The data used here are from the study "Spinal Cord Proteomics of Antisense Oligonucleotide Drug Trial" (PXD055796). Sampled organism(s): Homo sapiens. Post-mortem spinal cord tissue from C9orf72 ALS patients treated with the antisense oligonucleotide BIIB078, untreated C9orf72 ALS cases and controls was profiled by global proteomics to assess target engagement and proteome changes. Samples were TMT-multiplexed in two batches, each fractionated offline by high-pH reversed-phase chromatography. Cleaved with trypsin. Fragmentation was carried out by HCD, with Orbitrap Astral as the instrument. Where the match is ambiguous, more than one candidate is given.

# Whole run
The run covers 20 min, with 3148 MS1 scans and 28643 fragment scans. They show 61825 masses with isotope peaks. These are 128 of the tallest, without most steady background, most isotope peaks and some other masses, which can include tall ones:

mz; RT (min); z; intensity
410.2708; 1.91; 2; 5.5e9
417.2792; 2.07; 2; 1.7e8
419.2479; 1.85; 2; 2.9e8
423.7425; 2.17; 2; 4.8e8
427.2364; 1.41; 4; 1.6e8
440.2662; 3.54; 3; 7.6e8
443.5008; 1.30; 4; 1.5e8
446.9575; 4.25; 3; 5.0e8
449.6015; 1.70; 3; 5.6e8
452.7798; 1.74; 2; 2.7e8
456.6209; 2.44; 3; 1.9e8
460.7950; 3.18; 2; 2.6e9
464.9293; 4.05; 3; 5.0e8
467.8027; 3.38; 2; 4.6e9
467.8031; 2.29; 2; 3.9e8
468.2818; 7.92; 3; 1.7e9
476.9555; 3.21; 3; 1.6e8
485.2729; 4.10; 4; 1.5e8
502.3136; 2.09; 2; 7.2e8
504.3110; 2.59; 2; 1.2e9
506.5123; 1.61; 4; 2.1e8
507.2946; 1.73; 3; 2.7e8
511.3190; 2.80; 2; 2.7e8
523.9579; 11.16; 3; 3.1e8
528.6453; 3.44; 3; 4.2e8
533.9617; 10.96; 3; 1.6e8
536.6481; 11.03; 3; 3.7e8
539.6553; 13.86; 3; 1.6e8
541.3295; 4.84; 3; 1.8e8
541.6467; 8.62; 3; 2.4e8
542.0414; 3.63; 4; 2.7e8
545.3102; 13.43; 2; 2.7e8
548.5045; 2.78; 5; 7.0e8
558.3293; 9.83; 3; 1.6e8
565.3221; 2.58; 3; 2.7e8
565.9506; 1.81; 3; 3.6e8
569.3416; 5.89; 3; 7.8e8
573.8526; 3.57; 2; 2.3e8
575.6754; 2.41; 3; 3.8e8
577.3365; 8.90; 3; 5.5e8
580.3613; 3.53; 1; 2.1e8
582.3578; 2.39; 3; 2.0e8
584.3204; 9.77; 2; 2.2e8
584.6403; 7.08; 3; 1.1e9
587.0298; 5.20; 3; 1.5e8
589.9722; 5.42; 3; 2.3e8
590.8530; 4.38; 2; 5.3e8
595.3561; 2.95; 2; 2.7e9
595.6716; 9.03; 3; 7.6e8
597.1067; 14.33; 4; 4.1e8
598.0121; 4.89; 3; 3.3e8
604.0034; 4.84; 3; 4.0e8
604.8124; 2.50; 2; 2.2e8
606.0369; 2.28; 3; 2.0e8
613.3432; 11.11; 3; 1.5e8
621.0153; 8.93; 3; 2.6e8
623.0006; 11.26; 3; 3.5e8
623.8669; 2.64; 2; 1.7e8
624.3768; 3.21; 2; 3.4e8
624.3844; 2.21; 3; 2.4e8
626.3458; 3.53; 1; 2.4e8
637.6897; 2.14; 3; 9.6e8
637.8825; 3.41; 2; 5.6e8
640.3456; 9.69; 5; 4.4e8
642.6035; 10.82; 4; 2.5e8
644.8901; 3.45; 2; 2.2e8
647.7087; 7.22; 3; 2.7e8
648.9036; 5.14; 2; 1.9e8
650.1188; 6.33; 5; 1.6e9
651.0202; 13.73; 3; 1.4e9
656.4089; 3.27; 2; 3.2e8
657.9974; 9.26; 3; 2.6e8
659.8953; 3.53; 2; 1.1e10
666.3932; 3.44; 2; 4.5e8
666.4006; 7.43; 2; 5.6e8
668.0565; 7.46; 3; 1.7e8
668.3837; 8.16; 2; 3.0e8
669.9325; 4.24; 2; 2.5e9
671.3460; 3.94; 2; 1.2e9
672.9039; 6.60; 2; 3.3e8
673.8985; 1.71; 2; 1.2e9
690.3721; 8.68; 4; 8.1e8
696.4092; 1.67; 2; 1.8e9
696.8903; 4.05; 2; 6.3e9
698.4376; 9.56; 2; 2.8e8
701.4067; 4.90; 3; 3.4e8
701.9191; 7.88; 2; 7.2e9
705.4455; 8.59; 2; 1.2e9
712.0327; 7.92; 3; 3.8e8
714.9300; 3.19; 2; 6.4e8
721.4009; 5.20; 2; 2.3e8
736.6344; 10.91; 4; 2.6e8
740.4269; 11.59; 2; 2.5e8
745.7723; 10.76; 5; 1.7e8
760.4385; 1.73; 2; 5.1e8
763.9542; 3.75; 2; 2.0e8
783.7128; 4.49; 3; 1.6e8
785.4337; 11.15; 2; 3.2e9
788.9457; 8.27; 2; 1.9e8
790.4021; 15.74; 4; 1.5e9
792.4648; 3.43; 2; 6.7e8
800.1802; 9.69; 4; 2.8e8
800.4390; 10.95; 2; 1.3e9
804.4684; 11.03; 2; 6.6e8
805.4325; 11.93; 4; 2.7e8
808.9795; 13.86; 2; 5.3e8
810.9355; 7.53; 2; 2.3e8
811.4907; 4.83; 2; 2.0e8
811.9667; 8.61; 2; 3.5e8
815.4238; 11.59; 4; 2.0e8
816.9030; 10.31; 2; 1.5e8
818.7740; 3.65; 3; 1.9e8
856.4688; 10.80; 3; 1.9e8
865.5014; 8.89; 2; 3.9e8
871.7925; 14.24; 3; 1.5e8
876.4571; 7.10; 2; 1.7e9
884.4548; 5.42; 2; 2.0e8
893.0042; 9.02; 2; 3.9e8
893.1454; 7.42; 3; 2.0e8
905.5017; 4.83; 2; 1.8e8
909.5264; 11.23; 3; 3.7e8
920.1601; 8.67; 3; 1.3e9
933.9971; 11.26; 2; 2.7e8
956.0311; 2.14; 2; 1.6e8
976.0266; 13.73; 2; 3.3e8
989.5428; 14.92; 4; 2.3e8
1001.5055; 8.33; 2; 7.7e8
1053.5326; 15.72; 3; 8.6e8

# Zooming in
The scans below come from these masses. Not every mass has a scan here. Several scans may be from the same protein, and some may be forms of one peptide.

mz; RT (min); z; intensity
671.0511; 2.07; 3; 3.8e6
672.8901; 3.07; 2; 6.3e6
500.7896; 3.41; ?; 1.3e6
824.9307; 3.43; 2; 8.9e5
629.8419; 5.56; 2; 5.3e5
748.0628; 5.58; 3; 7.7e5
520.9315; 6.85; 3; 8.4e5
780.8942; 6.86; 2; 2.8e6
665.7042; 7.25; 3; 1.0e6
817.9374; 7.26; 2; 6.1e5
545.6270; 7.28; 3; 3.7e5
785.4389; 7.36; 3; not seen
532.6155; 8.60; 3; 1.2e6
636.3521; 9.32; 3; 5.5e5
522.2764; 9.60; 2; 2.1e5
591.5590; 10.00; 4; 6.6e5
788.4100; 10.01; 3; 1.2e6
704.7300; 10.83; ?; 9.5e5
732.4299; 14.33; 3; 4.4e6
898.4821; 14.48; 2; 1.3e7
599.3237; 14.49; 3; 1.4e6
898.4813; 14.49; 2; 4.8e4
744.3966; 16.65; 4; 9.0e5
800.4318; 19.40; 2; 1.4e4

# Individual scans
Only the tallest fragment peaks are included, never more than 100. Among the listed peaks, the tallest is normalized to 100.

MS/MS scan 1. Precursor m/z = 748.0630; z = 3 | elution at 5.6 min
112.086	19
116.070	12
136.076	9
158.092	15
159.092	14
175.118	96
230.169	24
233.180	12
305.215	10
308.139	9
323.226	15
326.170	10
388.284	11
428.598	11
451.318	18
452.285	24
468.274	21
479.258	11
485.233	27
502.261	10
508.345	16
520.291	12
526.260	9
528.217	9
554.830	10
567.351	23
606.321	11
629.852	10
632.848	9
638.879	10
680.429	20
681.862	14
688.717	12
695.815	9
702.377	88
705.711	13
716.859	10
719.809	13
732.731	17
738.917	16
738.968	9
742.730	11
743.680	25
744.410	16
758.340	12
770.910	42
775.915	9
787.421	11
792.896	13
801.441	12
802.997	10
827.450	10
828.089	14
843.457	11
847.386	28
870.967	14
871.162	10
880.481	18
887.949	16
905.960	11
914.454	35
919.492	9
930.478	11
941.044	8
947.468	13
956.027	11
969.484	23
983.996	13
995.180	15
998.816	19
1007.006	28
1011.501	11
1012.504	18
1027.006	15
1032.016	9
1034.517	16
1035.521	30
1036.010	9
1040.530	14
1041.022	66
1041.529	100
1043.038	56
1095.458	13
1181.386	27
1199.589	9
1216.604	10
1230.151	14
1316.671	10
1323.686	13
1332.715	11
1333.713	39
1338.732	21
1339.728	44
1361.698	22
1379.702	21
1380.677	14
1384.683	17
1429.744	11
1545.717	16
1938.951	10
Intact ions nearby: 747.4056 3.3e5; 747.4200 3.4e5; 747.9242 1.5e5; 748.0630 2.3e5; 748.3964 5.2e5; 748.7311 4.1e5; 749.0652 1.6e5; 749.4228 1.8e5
Matched peaks: 175.118 is y(1) +R, 502.261 is y(4) +PTE, 702.377 is y(6) +IS, 914.454 is y(8) +PD, 1361.698 is y(11) +QYR, 887.949 is y(15)^2, 468.274 is b(1) +(+304.21)-Y, 567.351 is b(2) +V, 680.429 is b(3) +L, 770.910 is b(10)^2, 827.450 is b(11)^2 +I, 870.967 is b(12)^2 +S, 919.492 is b(13)^2 +P, 1034.517 is b(15)^2 +TE, 158.092 is y(1)-NH3, 485.233 is y(4)-NH3, 1216.604 is y(10)-NH3, 1545.717 is y(13)-NH3, 326.170 is PDI internal, 112.086 is imm R-NH3, 136.076 is imm Y, 305.215 is tag ion
Candidate sequences:
  (+304.21)-YVLSNQYRPDISPTER: 99%
Source protein: Isoform 1 of Afadin (AFDN, P55196-2) (or a close relative)

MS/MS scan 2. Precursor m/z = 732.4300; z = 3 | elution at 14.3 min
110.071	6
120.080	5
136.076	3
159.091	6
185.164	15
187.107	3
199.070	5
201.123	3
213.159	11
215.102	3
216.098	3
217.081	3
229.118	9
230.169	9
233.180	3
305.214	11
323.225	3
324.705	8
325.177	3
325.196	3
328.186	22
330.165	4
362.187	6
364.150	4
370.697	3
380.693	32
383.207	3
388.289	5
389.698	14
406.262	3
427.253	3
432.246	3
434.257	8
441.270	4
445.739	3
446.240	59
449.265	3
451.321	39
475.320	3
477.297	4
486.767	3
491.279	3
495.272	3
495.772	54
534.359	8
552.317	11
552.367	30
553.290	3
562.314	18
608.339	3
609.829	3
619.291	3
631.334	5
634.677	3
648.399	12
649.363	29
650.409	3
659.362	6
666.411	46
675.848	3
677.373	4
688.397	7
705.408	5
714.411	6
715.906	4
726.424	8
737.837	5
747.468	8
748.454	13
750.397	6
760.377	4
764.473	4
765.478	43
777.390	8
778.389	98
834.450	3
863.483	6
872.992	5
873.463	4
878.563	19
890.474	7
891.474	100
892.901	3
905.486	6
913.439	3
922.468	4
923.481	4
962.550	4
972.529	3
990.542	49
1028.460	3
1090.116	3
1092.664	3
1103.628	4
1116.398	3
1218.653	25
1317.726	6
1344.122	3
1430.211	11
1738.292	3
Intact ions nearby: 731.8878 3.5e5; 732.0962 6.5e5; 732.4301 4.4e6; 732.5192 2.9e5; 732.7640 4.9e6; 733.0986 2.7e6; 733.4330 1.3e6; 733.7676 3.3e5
Matched peaks: 451.321 is y(1) +K(+304.21), 552.367 is y(2) +T, 666.411 is y(3) +N, 765.478 is y(4) +V, 878.563 is y(5) +I, 1092.664 is y(7) +DV, 434.257 is b(1) +(+304.21)-E, 491.279 is b(2) +G, 562.314 is b(3) +A, 778.389 is b(5) +SE, 891.474 is b(6) +L, 990.542 is b(7) +V, 1103.628 is b(8) +I, 1218.653 is b(9) +D, 1317.726 is b(10) +V, 534.359 is y(2)-H2O, 648.399 is y(3)-H2O, 324.705 is y(3)-H2O^2, 325.196 is y(3)-NH3^2, 747.468 is y(4)-H2O, 748.454 is y(4)-NH3, 631.334 is b(4)-H2O, 760.377 is b(5)-H2O, 873.463 is b(6)-H2O, 972.529 is b(7)-H2O, 406.262 is a(1), 750.397 is a(5), 863.483 is a(6), 962.550 is a(7), 726.424 is parent-H2O^3, 185.164 is LV-CO internal, 187.107 is DV-CO internal, 199.070 is SE-H2O internal, 201.123 is ID-CO internal, 213.159 is LV internal, 215.102 is DV internal, 216.098 is NT internal, 217.081 is SE internal, 229.118 is ID internal, 328.186 is VID internal, 330.165 is SEL internal, 427.253 is VIDV internal, 441.270 is LVID internal, 305.214 is tag ion
Candidate sequences:
  (+304.21)-EGASELVIDVIVNTK(+304.21): 99%
Source protein: Inositol 1,4,5-trisphosphate-gated calcium channel ITPR2 (ITPR2, Q14571)

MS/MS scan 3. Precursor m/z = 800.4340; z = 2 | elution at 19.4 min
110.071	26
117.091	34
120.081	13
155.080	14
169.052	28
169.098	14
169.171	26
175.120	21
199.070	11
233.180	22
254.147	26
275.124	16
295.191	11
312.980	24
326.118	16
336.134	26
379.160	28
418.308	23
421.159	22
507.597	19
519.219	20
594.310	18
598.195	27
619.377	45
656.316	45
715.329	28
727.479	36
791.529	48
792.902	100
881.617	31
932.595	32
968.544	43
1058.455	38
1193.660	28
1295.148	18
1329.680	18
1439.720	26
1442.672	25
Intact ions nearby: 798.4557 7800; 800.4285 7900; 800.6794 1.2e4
Matched peaks: no assignments
Candidate sequences: unknown

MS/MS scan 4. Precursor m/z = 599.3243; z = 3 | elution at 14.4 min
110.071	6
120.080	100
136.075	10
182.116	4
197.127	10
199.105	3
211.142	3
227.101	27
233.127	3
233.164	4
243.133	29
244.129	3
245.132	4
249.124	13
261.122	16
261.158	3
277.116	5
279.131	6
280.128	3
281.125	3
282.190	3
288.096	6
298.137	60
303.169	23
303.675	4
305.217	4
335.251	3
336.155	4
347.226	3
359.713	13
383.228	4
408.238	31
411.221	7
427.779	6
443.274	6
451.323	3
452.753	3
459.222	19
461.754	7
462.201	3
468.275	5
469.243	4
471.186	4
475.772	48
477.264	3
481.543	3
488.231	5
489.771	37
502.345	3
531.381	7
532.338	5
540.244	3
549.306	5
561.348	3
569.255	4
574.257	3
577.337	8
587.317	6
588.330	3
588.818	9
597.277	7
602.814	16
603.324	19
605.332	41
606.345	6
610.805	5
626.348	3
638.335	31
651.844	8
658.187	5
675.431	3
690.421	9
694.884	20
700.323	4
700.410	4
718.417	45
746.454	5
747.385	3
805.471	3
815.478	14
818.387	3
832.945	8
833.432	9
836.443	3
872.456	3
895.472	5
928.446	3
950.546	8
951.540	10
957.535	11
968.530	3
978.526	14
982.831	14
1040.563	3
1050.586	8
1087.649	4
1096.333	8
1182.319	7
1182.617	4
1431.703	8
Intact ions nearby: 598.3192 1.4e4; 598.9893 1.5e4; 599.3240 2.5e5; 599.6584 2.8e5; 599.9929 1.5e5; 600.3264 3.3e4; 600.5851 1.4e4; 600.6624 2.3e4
Matched peaks: 468.275 is b(1) +(+304.21)-Y, 605.332 is b(2) +H, 303.169 is b(2)^2, 718.417 is b(3) +L, 359.713 is b(3)^2, 815.478 is b(4) +P, 408.238 is b(4)^2, 978.526 is b(5) +Y, 489.771 is b(5)^2, 602.814 is b(7)^2 +PE, 638.335 is b(8)^2 +A, 694.884 is b(9)^2 +I, 832.945 is b(11)^2 +FE, 243.133 is y(2)-H2O, 587.317 is b(2)-H2O, 700.410 is b(3)-H2O, 577.337 is a(2), 690.421 is a(3), 199.105 is PE-CO internal, 211.142 is LP internal, 227.101 is PE internal, 233.127 is PY-CO internal, 233.164 is IF-CO internal, 249.124 is FE-CO internal, 261.122 is PY internal, 261.158 is IF internal, 277.116 is FE internal, 280.128 is PEA-H2O internal, 298.137 is PEA internal, 411.221 is PEAI internal, 110.071 is imm H, 120.080 is imm F, 136.075 is imm Y
Candidate sequences:
  (+304.21)-YHLPYPEAIFEI: 99%
Source protein: NAD-dependent protein deacetylase sirtuin-2 (SIRT2, Q8IXJ6)

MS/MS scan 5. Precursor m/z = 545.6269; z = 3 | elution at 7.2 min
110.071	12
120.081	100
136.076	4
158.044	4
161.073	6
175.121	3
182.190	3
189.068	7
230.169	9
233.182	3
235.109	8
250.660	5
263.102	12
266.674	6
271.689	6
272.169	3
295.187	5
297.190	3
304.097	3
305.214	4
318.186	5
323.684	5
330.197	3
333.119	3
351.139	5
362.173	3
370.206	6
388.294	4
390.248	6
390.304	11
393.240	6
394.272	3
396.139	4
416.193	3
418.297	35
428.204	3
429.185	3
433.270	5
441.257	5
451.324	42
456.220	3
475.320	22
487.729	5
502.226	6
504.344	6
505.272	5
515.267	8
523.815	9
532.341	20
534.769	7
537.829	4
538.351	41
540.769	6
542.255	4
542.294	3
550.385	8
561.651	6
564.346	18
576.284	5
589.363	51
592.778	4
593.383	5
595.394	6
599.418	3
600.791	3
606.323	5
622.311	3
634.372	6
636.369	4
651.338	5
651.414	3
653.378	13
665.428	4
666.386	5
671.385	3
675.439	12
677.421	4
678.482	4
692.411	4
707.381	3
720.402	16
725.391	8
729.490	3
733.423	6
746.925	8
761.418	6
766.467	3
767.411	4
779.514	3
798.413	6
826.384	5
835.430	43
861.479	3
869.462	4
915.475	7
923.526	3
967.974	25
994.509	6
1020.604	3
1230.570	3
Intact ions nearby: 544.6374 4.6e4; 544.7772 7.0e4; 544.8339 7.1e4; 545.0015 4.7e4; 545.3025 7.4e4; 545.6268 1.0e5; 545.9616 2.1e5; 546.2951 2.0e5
Matched peaks: 451.324 is y(1) +K(+304.21), 538.351 is y(2) +S, 653.378 is y(3) +D, 915.475 is y(5) +DF, 418.297 is b(1) +(+304.21)-L, 475.320 is b(2) +G, 532.341 is b(3) +G, 589.363 is b(4) +G, 720.402 is b(5) +M, 835.430 is b(6) +D, 318.186 is y(3)-H2O^2, 390.304 is a(1), 504.344 is a(3), 692.411 is a(5), 161.073 is GM-CO internal, 189.068 is GM internal, 235.109 is DF-CO internal, 263.102 is DF internal, 304.097 is GMD internal, 120.081 is imm F, 305.214 is tag ion
Candidate sequences:
  (+304.21)-LGGGMDFDSK(+304.21): 99%
Source protein: NAD-dependent protein deacetylase sirtuin-2 (SIRT2, Q8IXJ6)

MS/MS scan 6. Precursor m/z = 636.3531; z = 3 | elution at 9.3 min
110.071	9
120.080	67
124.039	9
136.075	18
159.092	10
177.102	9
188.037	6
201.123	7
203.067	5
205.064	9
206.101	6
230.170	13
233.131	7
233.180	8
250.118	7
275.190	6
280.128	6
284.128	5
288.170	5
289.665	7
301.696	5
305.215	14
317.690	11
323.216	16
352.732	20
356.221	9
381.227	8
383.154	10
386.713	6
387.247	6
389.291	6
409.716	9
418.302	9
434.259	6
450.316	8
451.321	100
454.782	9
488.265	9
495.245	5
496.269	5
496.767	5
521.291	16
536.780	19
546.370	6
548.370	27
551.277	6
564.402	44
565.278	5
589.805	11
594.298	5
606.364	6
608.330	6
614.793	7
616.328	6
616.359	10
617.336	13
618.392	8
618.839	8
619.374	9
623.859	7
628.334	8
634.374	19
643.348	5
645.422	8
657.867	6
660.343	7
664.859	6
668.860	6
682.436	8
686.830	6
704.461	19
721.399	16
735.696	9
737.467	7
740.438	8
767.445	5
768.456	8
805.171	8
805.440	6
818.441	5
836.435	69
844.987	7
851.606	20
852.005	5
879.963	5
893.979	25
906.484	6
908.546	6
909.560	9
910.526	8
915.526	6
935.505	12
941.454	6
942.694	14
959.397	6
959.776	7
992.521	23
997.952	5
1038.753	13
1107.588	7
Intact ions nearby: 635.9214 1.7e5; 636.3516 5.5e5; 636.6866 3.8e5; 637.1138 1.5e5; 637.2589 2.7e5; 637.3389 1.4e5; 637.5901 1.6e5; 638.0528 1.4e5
Matched peaks: 451.321 is y(1) +K(+304.21), 564.402 is y(2) +L, 356.221 is y(3)^2 +M(+15.99), 768.456 is y(4) +G, 915.526 is y(5) +F, 434.259 is b(1) +(+304.21)-E, 521.291 is b(2) +S, 634.374 is b(3) +I, 721.399 is b(4) +S, 836.435 is b(5) +D, 935.505 is b(6) +V, 992.521 is b(7) +G, 704.461 is y(4)-CH4SO, 908.546 is y(6)-CH4SO, 628.334 is y(9)-H2O^2, 616.359 is b(3)-H2O, 120.080 is imm F, 305.215 is tag ion
Candidate sequences:
  (+304.21)-ESISDVGFGM(+15.99)LK(+304.21): 99%
Source protein: Alkyldihydroxyacetonephosphate synthase, peroxisomal (AGPS, O00116)

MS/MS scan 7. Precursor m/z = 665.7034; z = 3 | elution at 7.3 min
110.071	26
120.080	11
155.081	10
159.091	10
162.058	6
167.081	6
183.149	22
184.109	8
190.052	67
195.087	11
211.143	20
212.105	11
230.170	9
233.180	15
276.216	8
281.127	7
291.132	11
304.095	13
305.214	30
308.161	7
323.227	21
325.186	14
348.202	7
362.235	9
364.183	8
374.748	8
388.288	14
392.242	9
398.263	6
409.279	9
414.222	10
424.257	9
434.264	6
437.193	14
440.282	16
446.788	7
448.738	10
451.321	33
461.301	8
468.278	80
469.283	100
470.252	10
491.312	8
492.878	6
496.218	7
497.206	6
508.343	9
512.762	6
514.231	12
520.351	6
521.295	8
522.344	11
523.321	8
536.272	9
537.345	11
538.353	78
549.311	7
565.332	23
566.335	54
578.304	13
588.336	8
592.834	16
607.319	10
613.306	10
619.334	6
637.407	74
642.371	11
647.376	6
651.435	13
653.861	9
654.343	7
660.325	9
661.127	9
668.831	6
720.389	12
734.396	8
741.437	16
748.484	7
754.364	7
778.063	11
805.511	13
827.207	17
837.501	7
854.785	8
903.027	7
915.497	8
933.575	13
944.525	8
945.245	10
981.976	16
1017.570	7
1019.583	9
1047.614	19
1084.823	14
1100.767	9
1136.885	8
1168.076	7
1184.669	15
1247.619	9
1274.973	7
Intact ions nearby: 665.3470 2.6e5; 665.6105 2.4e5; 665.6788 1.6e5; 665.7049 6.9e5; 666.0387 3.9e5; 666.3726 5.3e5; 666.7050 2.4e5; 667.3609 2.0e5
Matched peaks: 451.321 is y(1) +K(+304.21), 538.353 is y(2) +S, 651.435 is y(3) +I, 748.484 is y(4) +P, 374.748 is y(4)^2, 805.511 is y(5) +G, 933.575 is y(7) +GA, 1047.614 is y(9) +GG, 1184.669 is y(10) +H, 592.834 is y(10)^2, 642.371 is y(11)^2 +V, 741.437 is y(13)^2 +VV, 190.052 is b(1) +(+42.01)-M(+15.99), 304.095 is b(2) +N, 514.231 is b(4) +PI, 613.306 is b(5) +V, 1247.619 is b(13), 520.351 is y(2)-H2O, 837.501 is y(15)-H2O^2, 496.218 is b(4)-H2O, 497.206 is b(4)-NH3, 162.058 is a(1), 325.186 is NPI internal, 409.279 is PIVV internal, 424.257 is NPIV internal, 110.071 is imm H, 305.214 is tag ion
Candidate sequences:
  (+42.01)-M(+15.99)NPIVVVHGGGAGPISK(+304.21): 99%
Source protein: Isoaspartyl peptidase/L-asparaginase (ASRGL1, Q7L266)

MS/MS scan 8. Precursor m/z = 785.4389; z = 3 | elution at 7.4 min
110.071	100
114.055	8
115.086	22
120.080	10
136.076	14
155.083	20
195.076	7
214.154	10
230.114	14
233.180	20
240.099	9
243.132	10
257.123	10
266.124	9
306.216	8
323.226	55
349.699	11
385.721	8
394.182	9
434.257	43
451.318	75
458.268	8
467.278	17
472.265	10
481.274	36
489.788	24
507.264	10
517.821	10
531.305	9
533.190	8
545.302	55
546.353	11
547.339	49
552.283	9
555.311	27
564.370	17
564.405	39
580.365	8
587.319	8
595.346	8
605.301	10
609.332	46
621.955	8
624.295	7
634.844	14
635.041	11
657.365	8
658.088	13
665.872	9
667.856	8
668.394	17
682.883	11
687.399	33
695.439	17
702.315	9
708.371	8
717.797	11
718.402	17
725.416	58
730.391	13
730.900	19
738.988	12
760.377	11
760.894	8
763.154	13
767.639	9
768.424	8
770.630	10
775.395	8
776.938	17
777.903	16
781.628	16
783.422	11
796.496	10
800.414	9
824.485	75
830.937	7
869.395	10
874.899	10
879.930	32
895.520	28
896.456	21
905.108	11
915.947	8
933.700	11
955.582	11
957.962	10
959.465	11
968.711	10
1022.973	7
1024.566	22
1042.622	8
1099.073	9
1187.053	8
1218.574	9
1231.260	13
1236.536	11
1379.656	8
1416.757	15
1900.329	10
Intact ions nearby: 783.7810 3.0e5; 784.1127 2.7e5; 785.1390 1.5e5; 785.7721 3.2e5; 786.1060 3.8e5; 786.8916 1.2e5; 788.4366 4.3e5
Matched peaks: 451.318 is y(1) +K(+304.21), 564.405 is y(2) +I, 695.439 is y(3) +M, 895.520 is y(5) +AE, 1024.566 is y(6) +E, 555.311 is b(2) +(+304.21)-SY, 668.394 is b(3) +I, 725.416 is b(4) +G, 824.485 is b(5) +V, 481.274 is b(6)^2 +H, 545.302 is b(7)^2 +Q, 609.332 is b(8)^2 +Q, 665.872 is b(9)^2 +I, 730.391 is b(10)^2 +E, 472.265 is b(6)-H2O^2, 657.365 is b(9)-NH3^2, 394.182 is HQQ internal, 507.264 is HQQI internal, 110.071 is imm H, 136.076 is imm Y
Candidate sequences:
  (+304.21)-SYIGVHQQIEAEMIK(+304.21): 99%
Source protein: Tyrosine-protein kinase Fer (FER, P16591)

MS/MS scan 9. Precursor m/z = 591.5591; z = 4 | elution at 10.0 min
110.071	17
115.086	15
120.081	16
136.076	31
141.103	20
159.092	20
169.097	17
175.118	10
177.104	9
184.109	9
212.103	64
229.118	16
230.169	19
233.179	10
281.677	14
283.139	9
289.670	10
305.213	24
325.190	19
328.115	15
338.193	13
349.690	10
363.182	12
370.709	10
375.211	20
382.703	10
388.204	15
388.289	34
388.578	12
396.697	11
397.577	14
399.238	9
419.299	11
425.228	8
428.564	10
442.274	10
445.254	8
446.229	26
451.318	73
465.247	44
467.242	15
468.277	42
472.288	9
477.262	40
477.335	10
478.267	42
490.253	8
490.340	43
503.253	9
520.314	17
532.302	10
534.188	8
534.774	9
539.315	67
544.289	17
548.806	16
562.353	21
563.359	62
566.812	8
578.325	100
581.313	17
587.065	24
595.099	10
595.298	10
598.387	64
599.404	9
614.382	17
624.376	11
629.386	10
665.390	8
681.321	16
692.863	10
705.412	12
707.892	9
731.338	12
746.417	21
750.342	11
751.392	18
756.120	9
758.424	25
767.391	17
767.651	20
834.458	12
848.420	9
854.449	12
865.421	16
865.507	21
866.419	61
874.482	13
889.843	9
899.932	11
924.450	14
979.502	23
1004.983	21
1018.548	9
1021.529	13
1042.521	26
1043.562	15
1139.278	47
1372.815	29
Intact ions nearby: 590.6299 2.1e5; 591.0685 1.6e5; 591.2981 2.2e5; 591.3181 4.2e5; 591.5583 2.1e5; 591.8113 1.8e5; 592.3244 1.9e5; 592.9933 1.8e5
Matched peaks: 451.318 is y(1) +K(+304.21), 598.387 is y(2) +F, 758.424 is y(3) +C(+57.02), 692.863 is y(9)^2, 468.277 is b(1) +(+304.21)-Y, 539.315 is b(2) +A, 751.392 is b(4) +PD, 866.419 is b(5) +D, 979.502 is b(6) +I, 1042.521 is y(6)-H2O, 328.115 is PDD internal, 120.081 is imm F, 136.076 is imm Y, 305.213 is tag ion
Candidate sequences:
  (+304.21)-YAPDDIPNINSTC(+57.02)FK(+304.21): 99%
Source protein: Isoform 1 of Afadin (AFDN, P55196-2) (or a close relative)

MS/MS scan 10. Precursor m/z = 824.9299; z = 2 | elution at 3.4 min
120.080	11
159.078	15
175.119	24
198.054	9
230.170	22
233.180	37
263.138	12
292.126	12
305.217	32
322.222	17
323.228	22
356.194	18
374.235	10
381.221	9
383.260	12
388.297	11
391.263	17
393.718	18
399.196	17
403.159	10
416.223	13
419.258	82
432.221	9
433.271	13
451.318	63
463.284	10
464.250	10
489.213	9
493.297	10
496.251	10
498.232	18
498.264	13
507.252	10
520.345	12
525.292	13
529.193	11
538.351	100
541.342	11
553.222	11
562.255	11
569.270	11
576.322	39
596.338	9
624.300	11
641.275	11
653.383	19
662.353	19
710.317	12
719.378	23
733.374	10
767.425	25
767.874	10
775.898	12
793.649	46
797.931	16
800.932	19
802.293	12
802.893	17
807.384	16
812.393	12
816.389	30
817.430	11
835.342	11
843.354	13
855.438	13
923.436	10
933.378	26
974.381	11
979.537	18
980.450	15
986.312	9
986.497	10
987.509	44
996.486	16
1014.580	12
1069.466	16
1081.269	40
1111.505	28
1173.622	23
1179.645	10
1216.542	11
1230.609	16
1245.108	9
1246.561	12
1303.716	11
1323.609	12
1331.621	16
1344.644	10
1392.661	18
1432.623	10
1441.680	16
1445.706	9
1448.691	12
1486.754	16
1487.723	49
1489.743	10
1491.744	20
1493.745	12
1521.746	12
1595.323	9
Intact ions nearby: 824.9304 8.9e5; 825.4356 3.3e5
Matched peaks: 451.318 is y(1) +K(+304.21), 538.351 is y(2) +S, 653.383 is y(3) +D, 767.425 is y(4) +N, 987.509 is y(6) +GY, 1230.609 is y(8) +GW, 419.258 is b(1) +(+304.21)-N, 662.353 is b(3) +GW, 719.378 is b(4) +G, 996.486 is b(6) +YN, 1111.505 is b(7) +D, 520.345 is y(2)-H2O, 391.263 is a(1), 305.217 is tag ion
Candidate sequences:
  (+304.21)-NGWGYNDSK(+304.21): 99%
Source protein: Alkyldihydroxyacetonephosphate synthase, peroxisomal (AGPS, O00116)

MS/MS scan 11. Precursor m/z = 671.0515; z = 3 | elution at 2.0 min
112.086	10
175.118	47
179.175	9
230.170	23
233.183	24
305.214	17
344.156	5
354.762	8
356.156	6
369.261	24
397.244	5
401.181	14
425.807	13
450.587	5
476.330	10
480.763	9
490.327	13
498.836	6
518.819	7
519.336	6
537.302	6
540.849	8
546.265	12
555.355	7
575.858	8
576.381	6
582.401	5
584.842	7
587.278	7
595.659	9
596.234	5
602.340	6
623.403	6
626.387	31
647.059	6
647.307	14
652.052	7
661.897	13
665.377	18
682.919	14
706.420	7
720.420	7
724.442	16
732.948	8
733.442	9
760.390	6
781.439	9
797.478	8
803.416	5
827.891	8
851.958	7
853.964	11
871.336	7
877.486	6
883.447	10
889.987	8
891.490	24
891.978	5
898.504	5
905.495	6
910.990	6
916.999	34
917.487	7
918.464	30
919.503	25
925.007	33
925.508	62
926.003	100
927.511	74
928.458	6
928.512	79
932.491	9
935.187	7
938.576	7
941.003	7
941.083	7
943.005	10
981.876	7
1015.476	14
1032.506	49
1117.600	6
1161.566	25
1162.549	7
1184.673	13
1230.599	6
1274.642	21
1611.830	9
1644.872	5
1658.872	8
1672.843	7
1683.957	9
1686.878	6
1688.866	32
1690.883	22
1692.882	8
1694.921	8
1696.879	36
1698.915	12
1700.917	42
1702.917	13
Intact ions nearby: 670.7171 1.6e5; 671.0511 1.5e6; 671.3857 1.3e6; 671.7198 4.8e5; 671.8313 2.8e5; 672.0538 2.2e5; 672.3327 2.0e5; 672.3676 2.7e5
Matched peaks: 175.118 is y(1) +R, 546.265 is y(4) +QNE, 647.307 is y(5) +T, 760.390 is y(6) +I, 918.464 is y(8) +GT, 1032.506 is y(9) +N, 1161.566 is y(10) +E, 1274.642 is y(11) +L, 369.261 is b(1)^2 +(+304.21)-K(+304.21), 425.807 is b(2)^2 +L, 490.327 is b(3)^2 +E, 575.858 is b(5)^2 +NG, 626.387 is b(6)^2 +T, 682.919 is b(7)^2 +I, 733.442 is b(8)^2 +T, 797.478 is b(9)^2 +Q, 401.181 is y(3)-NH3, 1015.476 is y(9)-NH3, 724.442 is b(8)-H2O^2, 665.377 is parent-NH3^3, 344.156 is TQN internal, 112.086 is imm R-NH3, 305.214 is tag ion
Candidate sequences:
  (+304.21)-K(+304.21)LENGTITQNER: 99%
Source protein: Inositol 1,4,5-trisphosphate-gated calcium channel ITPR2 (ITPR2, Q14571)

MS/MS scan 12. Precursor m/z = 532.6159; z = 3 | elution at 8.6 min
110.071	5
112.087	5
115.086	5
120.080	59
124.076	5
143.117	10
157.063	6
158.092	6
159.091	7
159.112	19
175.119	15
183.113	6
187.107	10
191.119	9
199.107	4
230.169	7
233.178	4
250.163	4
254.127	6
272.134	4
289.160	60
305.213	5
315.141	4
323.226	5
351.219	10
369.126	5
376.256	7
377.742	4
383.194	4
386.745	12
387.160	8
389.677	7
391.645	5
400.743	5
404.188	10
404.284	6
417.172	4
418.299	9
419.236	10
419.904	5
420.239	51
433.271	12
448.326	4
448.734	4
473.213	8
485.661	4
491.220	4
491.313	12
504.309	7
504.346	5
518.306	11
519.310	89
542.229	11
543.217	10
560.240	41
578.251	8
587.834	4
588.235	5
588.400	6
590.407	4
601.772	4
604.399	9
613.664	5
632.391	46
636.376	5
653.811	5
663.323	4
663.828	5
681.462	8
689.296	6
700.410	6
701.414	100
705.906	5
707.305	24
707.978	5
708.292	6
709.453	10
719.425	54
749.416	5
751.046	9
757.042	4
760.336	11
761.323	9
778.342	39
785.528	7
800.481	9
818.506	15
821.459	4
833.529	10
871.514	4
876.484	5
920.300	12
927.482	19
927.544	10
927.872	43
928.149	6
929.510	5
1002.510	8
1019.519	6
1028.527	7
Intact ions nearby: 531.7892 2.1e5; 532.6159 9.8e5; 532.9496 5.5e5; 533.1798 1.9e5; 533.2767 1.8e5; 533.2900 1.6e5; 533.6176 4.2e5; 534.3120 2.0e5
Matched peaks: no assignments
Candidate sequences: none found

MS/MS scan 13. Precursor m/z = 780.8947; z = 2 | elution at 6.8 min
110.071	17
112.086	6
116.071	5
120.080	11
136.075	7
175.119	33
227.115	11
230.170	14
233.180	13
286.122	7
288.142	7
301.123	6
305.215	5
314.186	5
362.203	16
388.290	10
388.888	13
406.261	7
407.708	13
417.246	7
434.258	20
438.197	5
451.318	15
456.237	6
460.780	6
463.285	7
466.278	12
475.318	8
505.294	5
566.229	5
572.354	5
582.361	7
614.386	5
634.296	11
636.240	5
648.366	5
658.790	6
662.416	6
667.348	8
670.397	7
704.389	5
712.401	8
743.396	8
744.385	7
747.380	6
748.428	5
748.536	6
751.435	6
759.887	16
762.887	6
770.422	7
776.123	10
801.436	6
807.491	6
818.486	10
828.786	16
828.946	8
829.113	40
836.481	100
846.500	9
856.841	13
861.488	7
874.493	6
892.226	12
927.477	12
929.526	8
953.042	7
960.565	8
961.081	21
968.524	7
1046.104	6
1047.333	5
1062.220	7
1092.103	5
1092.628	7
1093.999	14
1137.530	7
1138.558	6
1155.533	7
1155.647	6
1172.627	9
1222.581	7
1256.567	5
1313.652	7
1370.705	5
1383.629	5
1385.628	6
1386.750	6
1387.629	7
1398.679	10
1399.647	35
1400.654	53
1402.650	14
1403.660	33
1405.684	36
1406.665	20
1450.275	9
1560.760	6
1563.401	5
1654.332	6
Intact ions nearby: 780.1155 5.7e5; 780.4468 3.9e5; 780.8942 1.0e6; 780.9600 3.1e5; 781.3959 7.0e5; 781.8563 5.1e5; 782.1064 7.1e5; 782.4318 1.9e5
Matched peaks: 175.119 is y(1) +R, 417.246 is y(3) +LE, 634.296 is y(5) +C(+57.02)G, 747.380 is y(6) +I, 1155.533 is y(9) +TC(+57.02)F, 406.261 is b(1) +(+304.21)-T, 112.086 is imm R-NH3, 120.080 is imm F, 305.215 is tag ion
Candidate sequences:
  (+304.21)-TTC(+57.02)FIC(+57.02)GLER: 90%
Source protein: Inositol 1,4,5-trisphosphate-gated calcium channel ITPR2 (ITPR2, Q14571) (or a close relative)

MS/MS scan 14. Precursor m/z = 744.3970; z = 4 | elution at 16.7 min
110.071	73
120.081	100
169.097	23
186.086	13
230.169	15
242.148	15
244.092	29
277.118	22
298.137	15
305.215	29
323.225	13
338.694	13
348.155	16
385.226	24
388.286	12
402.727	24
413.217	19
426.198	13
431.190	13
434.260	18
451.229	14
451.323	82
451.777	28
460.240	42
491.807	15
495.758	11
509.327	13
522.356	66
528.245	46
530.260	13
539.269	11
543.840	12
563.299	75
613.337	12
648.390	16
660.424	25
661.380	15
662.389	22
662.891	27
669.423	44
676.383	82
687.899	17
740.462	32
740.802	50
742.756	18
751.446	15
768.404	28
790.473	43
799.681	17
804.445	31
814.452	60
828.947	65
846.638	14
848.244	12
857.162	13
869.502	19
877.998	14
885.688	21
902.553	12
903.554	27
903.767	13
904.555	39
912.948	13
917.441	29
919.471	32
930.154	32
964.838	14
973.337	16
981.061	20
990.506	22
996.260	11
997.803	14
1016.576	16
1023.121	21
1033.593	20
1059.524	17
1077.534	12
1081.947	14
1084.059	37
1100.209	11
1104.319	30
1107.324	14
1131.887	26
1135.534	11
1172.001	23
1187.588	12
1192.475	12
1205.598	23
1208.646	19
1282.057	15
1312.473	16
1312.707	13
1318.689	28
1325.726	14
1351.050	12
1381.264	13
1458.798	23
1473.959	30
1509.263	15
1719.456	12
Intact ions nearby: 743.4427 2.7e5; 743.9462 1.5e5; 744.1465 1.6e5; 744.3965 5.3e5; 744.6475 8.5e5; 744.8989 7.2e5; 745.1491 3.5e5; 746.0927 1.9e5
Matched peaks: 451.323 is y(1) +K(+304.21), 522.356 is y(2) +A, 669.423 is y(3) +F, 740.462 is y(4) +A, 869.502 is y(5) +E, 1016.576 is y(6) +F, 828.947 is y(12)^2, 434.260 is b(1) +(+304.21)-E, 563.299 is b(2) +E, 676.383 is b(3) +I, 804.445 is b(4) +Q, 919.471 is b(5) +D, 990.506 is b(6) +A, 1077.534 is b(7) +S, 1205.598 is b(8) +Q, 1318.689 is b(9) +L, 1059.524 is b(7)-H2O, 1187.588 is b(8)-H2O, 648.390 is a(3), 348.155 is FEA internal, 413.217 is PPAF internal, 431.190 is PAFD internal, 528.245 is PPAFD internal, 120.081 is imm F, 305.215 is tag ion
Candidate sequences:
  (+304.21)-EEIQDASQLPPAFDLFEAFAK(+304.21): 99%
Source protein: Histone-lysine N-methyltransferase SMYD3 (SMYD3, Q9H7B4)

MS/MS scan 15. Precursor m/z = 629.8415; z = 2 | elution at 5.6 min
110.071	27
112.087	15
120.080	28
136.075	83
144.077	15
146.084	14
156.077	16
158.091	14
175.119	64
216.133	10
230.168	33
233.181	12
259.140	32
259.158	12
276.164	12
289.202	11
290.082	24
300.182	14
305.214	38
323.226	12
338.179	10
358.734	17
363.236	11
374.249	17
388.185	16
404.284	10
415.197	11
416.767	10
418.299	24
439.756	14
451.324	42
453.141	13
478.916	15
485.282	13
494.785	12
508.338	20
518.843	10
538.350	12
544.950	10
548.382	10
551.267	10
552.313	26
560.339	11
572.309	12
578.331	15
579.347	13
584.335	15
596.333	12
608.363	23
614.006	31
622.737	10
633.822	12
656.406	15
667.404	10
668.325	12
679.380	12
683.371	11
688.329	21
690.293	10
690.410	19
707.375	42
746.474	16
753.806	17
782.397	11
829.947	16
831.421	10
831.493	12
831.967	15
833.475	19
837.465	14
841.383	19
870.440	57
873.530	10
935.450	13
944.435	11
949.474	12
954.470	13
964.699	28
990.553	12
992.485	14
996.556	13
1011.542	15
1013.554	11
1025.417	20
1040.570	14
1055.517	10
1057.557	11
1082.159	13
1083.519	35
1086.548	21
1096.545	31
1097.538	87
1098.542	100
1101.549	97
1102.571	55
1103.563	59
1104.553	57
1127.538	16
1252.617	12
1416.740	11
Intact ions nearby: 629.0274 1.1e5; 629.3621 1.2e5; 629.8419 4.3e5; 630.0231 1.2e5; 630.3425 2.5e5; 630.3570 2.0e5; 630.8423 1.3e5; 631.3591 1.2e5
Matched peaks: 175.119 is y(1) +R, 276.164 is y(2) +T, 552.313 is y(4) +YL, 841.383 is y(6) +C(+57.02)E, 418.299 is b(1) +(+304.21)-I, 578.331 is b(2) +C(+57.02), 707.375 is b(3) +E, 870.440 is b(4) +Y, 158.091 is y(1)-NH3, 259.140 is y(2)-NH3, 679.380 is a(3), 112.087 is imm R-NH3, 136.075 is imm Y, 305.214 is tag ion
Candidate sequences:
  (+304.21)-IC(+57.02)EYLTR: 98%
Source protein: Inositol 1,4,5-trisphosphate-gated calcium channel ITPR2 (ITPR2, Q14571)

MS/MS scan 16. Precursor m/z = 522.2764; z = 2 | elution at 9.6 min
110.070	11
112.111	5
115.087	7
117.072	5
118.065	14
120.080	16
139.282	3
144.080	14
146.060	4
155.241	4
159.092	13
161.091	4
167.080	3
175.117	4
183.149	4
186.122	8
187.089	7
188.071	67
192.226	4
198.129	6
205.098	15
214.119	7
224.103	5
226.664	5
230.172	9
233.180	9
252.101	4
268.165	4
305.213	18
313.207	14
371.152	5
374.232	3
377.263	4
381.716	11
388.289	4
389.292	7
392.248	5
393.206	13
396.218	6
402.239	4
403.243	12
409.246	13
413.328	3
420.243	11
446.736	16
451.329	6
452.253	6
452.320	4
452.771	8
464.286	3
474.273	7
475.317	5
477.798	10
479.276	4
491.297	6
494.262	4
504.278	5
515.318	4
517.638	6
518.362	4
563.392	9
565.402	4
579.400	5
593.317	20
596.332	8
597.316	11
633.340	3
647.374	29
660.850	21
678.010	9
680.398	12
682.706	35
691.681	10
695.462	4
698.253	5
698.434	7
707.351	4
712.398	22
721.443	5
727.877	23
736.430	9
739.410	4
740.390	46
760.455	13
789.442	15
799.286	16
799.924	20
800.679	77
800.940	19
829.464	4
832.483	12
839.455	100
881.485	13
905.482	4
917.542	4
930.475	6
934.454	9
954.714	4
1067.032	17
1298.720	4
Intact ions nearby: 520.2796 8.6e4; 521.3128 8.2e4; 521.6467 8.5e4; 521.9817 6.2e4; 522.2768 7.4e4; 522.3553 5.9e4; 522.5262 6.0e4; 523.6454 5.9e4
Matched peaks: 205.098 is y(1) +W, 392.248 is b(1) +(+304.21)-S, 479.276 is b(2) +S, 593.317 is b(4) +GG, 740.390 is b(5) +F, 839.455 is b(6) +V, 712.398 is a(5), 120.080 is imm F, 159.092 is imm W, 305.213 is tag ion
Candidate sequences:
  (+304.21)-SSGGFVW: 90%
Source protein: Isocitrate dehydrogenase [NADP], mitochondrial (IDH2, P48735)

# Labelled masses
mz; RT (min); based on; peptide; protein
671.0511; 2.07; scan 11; (+304.21)-K(+304.21)LENGTITQNER; ITPR2
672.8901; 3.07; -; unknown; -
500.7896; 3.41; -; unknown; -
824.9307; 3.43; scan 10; (+304.21)-NGWGYNDSK(+304.21); AGPS
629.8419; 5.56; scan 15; (+304.21)-IC(+57.02)EYLTR; ITPR2
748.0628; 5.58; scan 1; (+304.21)-YVLSNQYRPDISPTER; AFDN (or a close relative)
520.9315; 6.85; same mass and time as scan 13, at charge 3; (+304.21)-TTC(+57.02)FIC(+57.02)GLER; ITPR2 (or a close relative)
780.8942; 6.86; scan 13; (+304.21)-TTC(+57.02)FIC(+57.02)GLER; ITPR2 (or a close relative)
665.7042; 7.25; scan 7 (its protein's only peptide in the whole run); (+42.01)-M(+15.99)NPIVVVHGGGAGPISK(+304.21); ASRGL1 (rests on one peptide)
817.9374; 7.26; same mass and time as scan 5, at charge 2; (+304.21)-LGGGMDFDSK(+304.21); SIRT2
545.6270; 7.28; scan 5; (+304.21)-LGGGMDFDSK(+304.21); SIRT2
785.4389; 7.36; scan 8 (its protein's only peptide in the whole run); (+304.21)-SYIGVHQQIEAEMIK(+304.21); FER (rests on one peptide)
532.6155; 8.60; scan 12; unknown; -
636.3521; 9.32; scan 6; (+304.21)-ESISDVGFGM(+15.99)LK(+304.21); AGPS
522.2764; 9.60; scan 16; (+304.21)-SSGGFVW; IDH2
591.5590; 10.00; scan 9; (+304.21)-YAPDDIPNINSTC(+57.02)FK(+304.21); AFDN (or a close relative)
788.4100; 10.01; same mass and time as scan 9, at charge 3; (+304.21)-YAPDDIPNINSTC(+57.02)FK(+304.21); AFDN (or a close relative)
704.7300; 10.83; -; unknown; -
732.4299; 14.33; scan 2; (+304.21)-EGASELVIDVIVNTK(+304.21); ITPR2
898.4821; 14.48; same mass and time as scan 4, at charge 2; (+304.21)-YHLPYPEAIFEI; SIRT2
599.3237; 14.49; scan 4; (+304.21)-YHLPYPEAIFEI; SIRT2
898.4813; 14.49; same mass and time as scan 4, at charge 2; (+304.21)-YHLPYPEAIFEI; SIRT2
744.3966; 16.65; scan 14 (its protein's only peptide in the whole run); (+304.21)-EEIQDASQLPPAFDLFEAFAK(+304.21); SMYD3 (rests on one peptide)
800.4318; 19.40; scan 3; unknown; -

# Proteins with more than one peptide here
- Scans 1 and 9: 2 peptides of Isoform 1 of Afadin (AFDN, P55196-2). These scans cover residues 628-643 and 842-856 of its 1612 residues. Each could also come from a close relative.
- Scans 2, 11, 13 and 15: 4 peptides of Inositol 1,4,5-trisphosphate-gated calcium channel ITPR2 (ITPR2, Q14571). These scans cover residues 458-469, 1752-1766, 2168-2174 and 2560-2569 of its 2701 residues. 1 of the peptides could also come from a close relative.
- Scans 4 and 5: 2 peptides of NAD-dependent protein deacetylase sirtuin-2 (SIRT2, Q8IXJ6). These scans cover residues 110-121 and 303-312 of its 389 residues.
- Scans 6 and 10: 2 peptides of Alkyldihydroxyacetonephosphate synthase, peroxisomal (AGPS, O00116). These scans cover residues 94-102 and 629-640 of its 658 residues.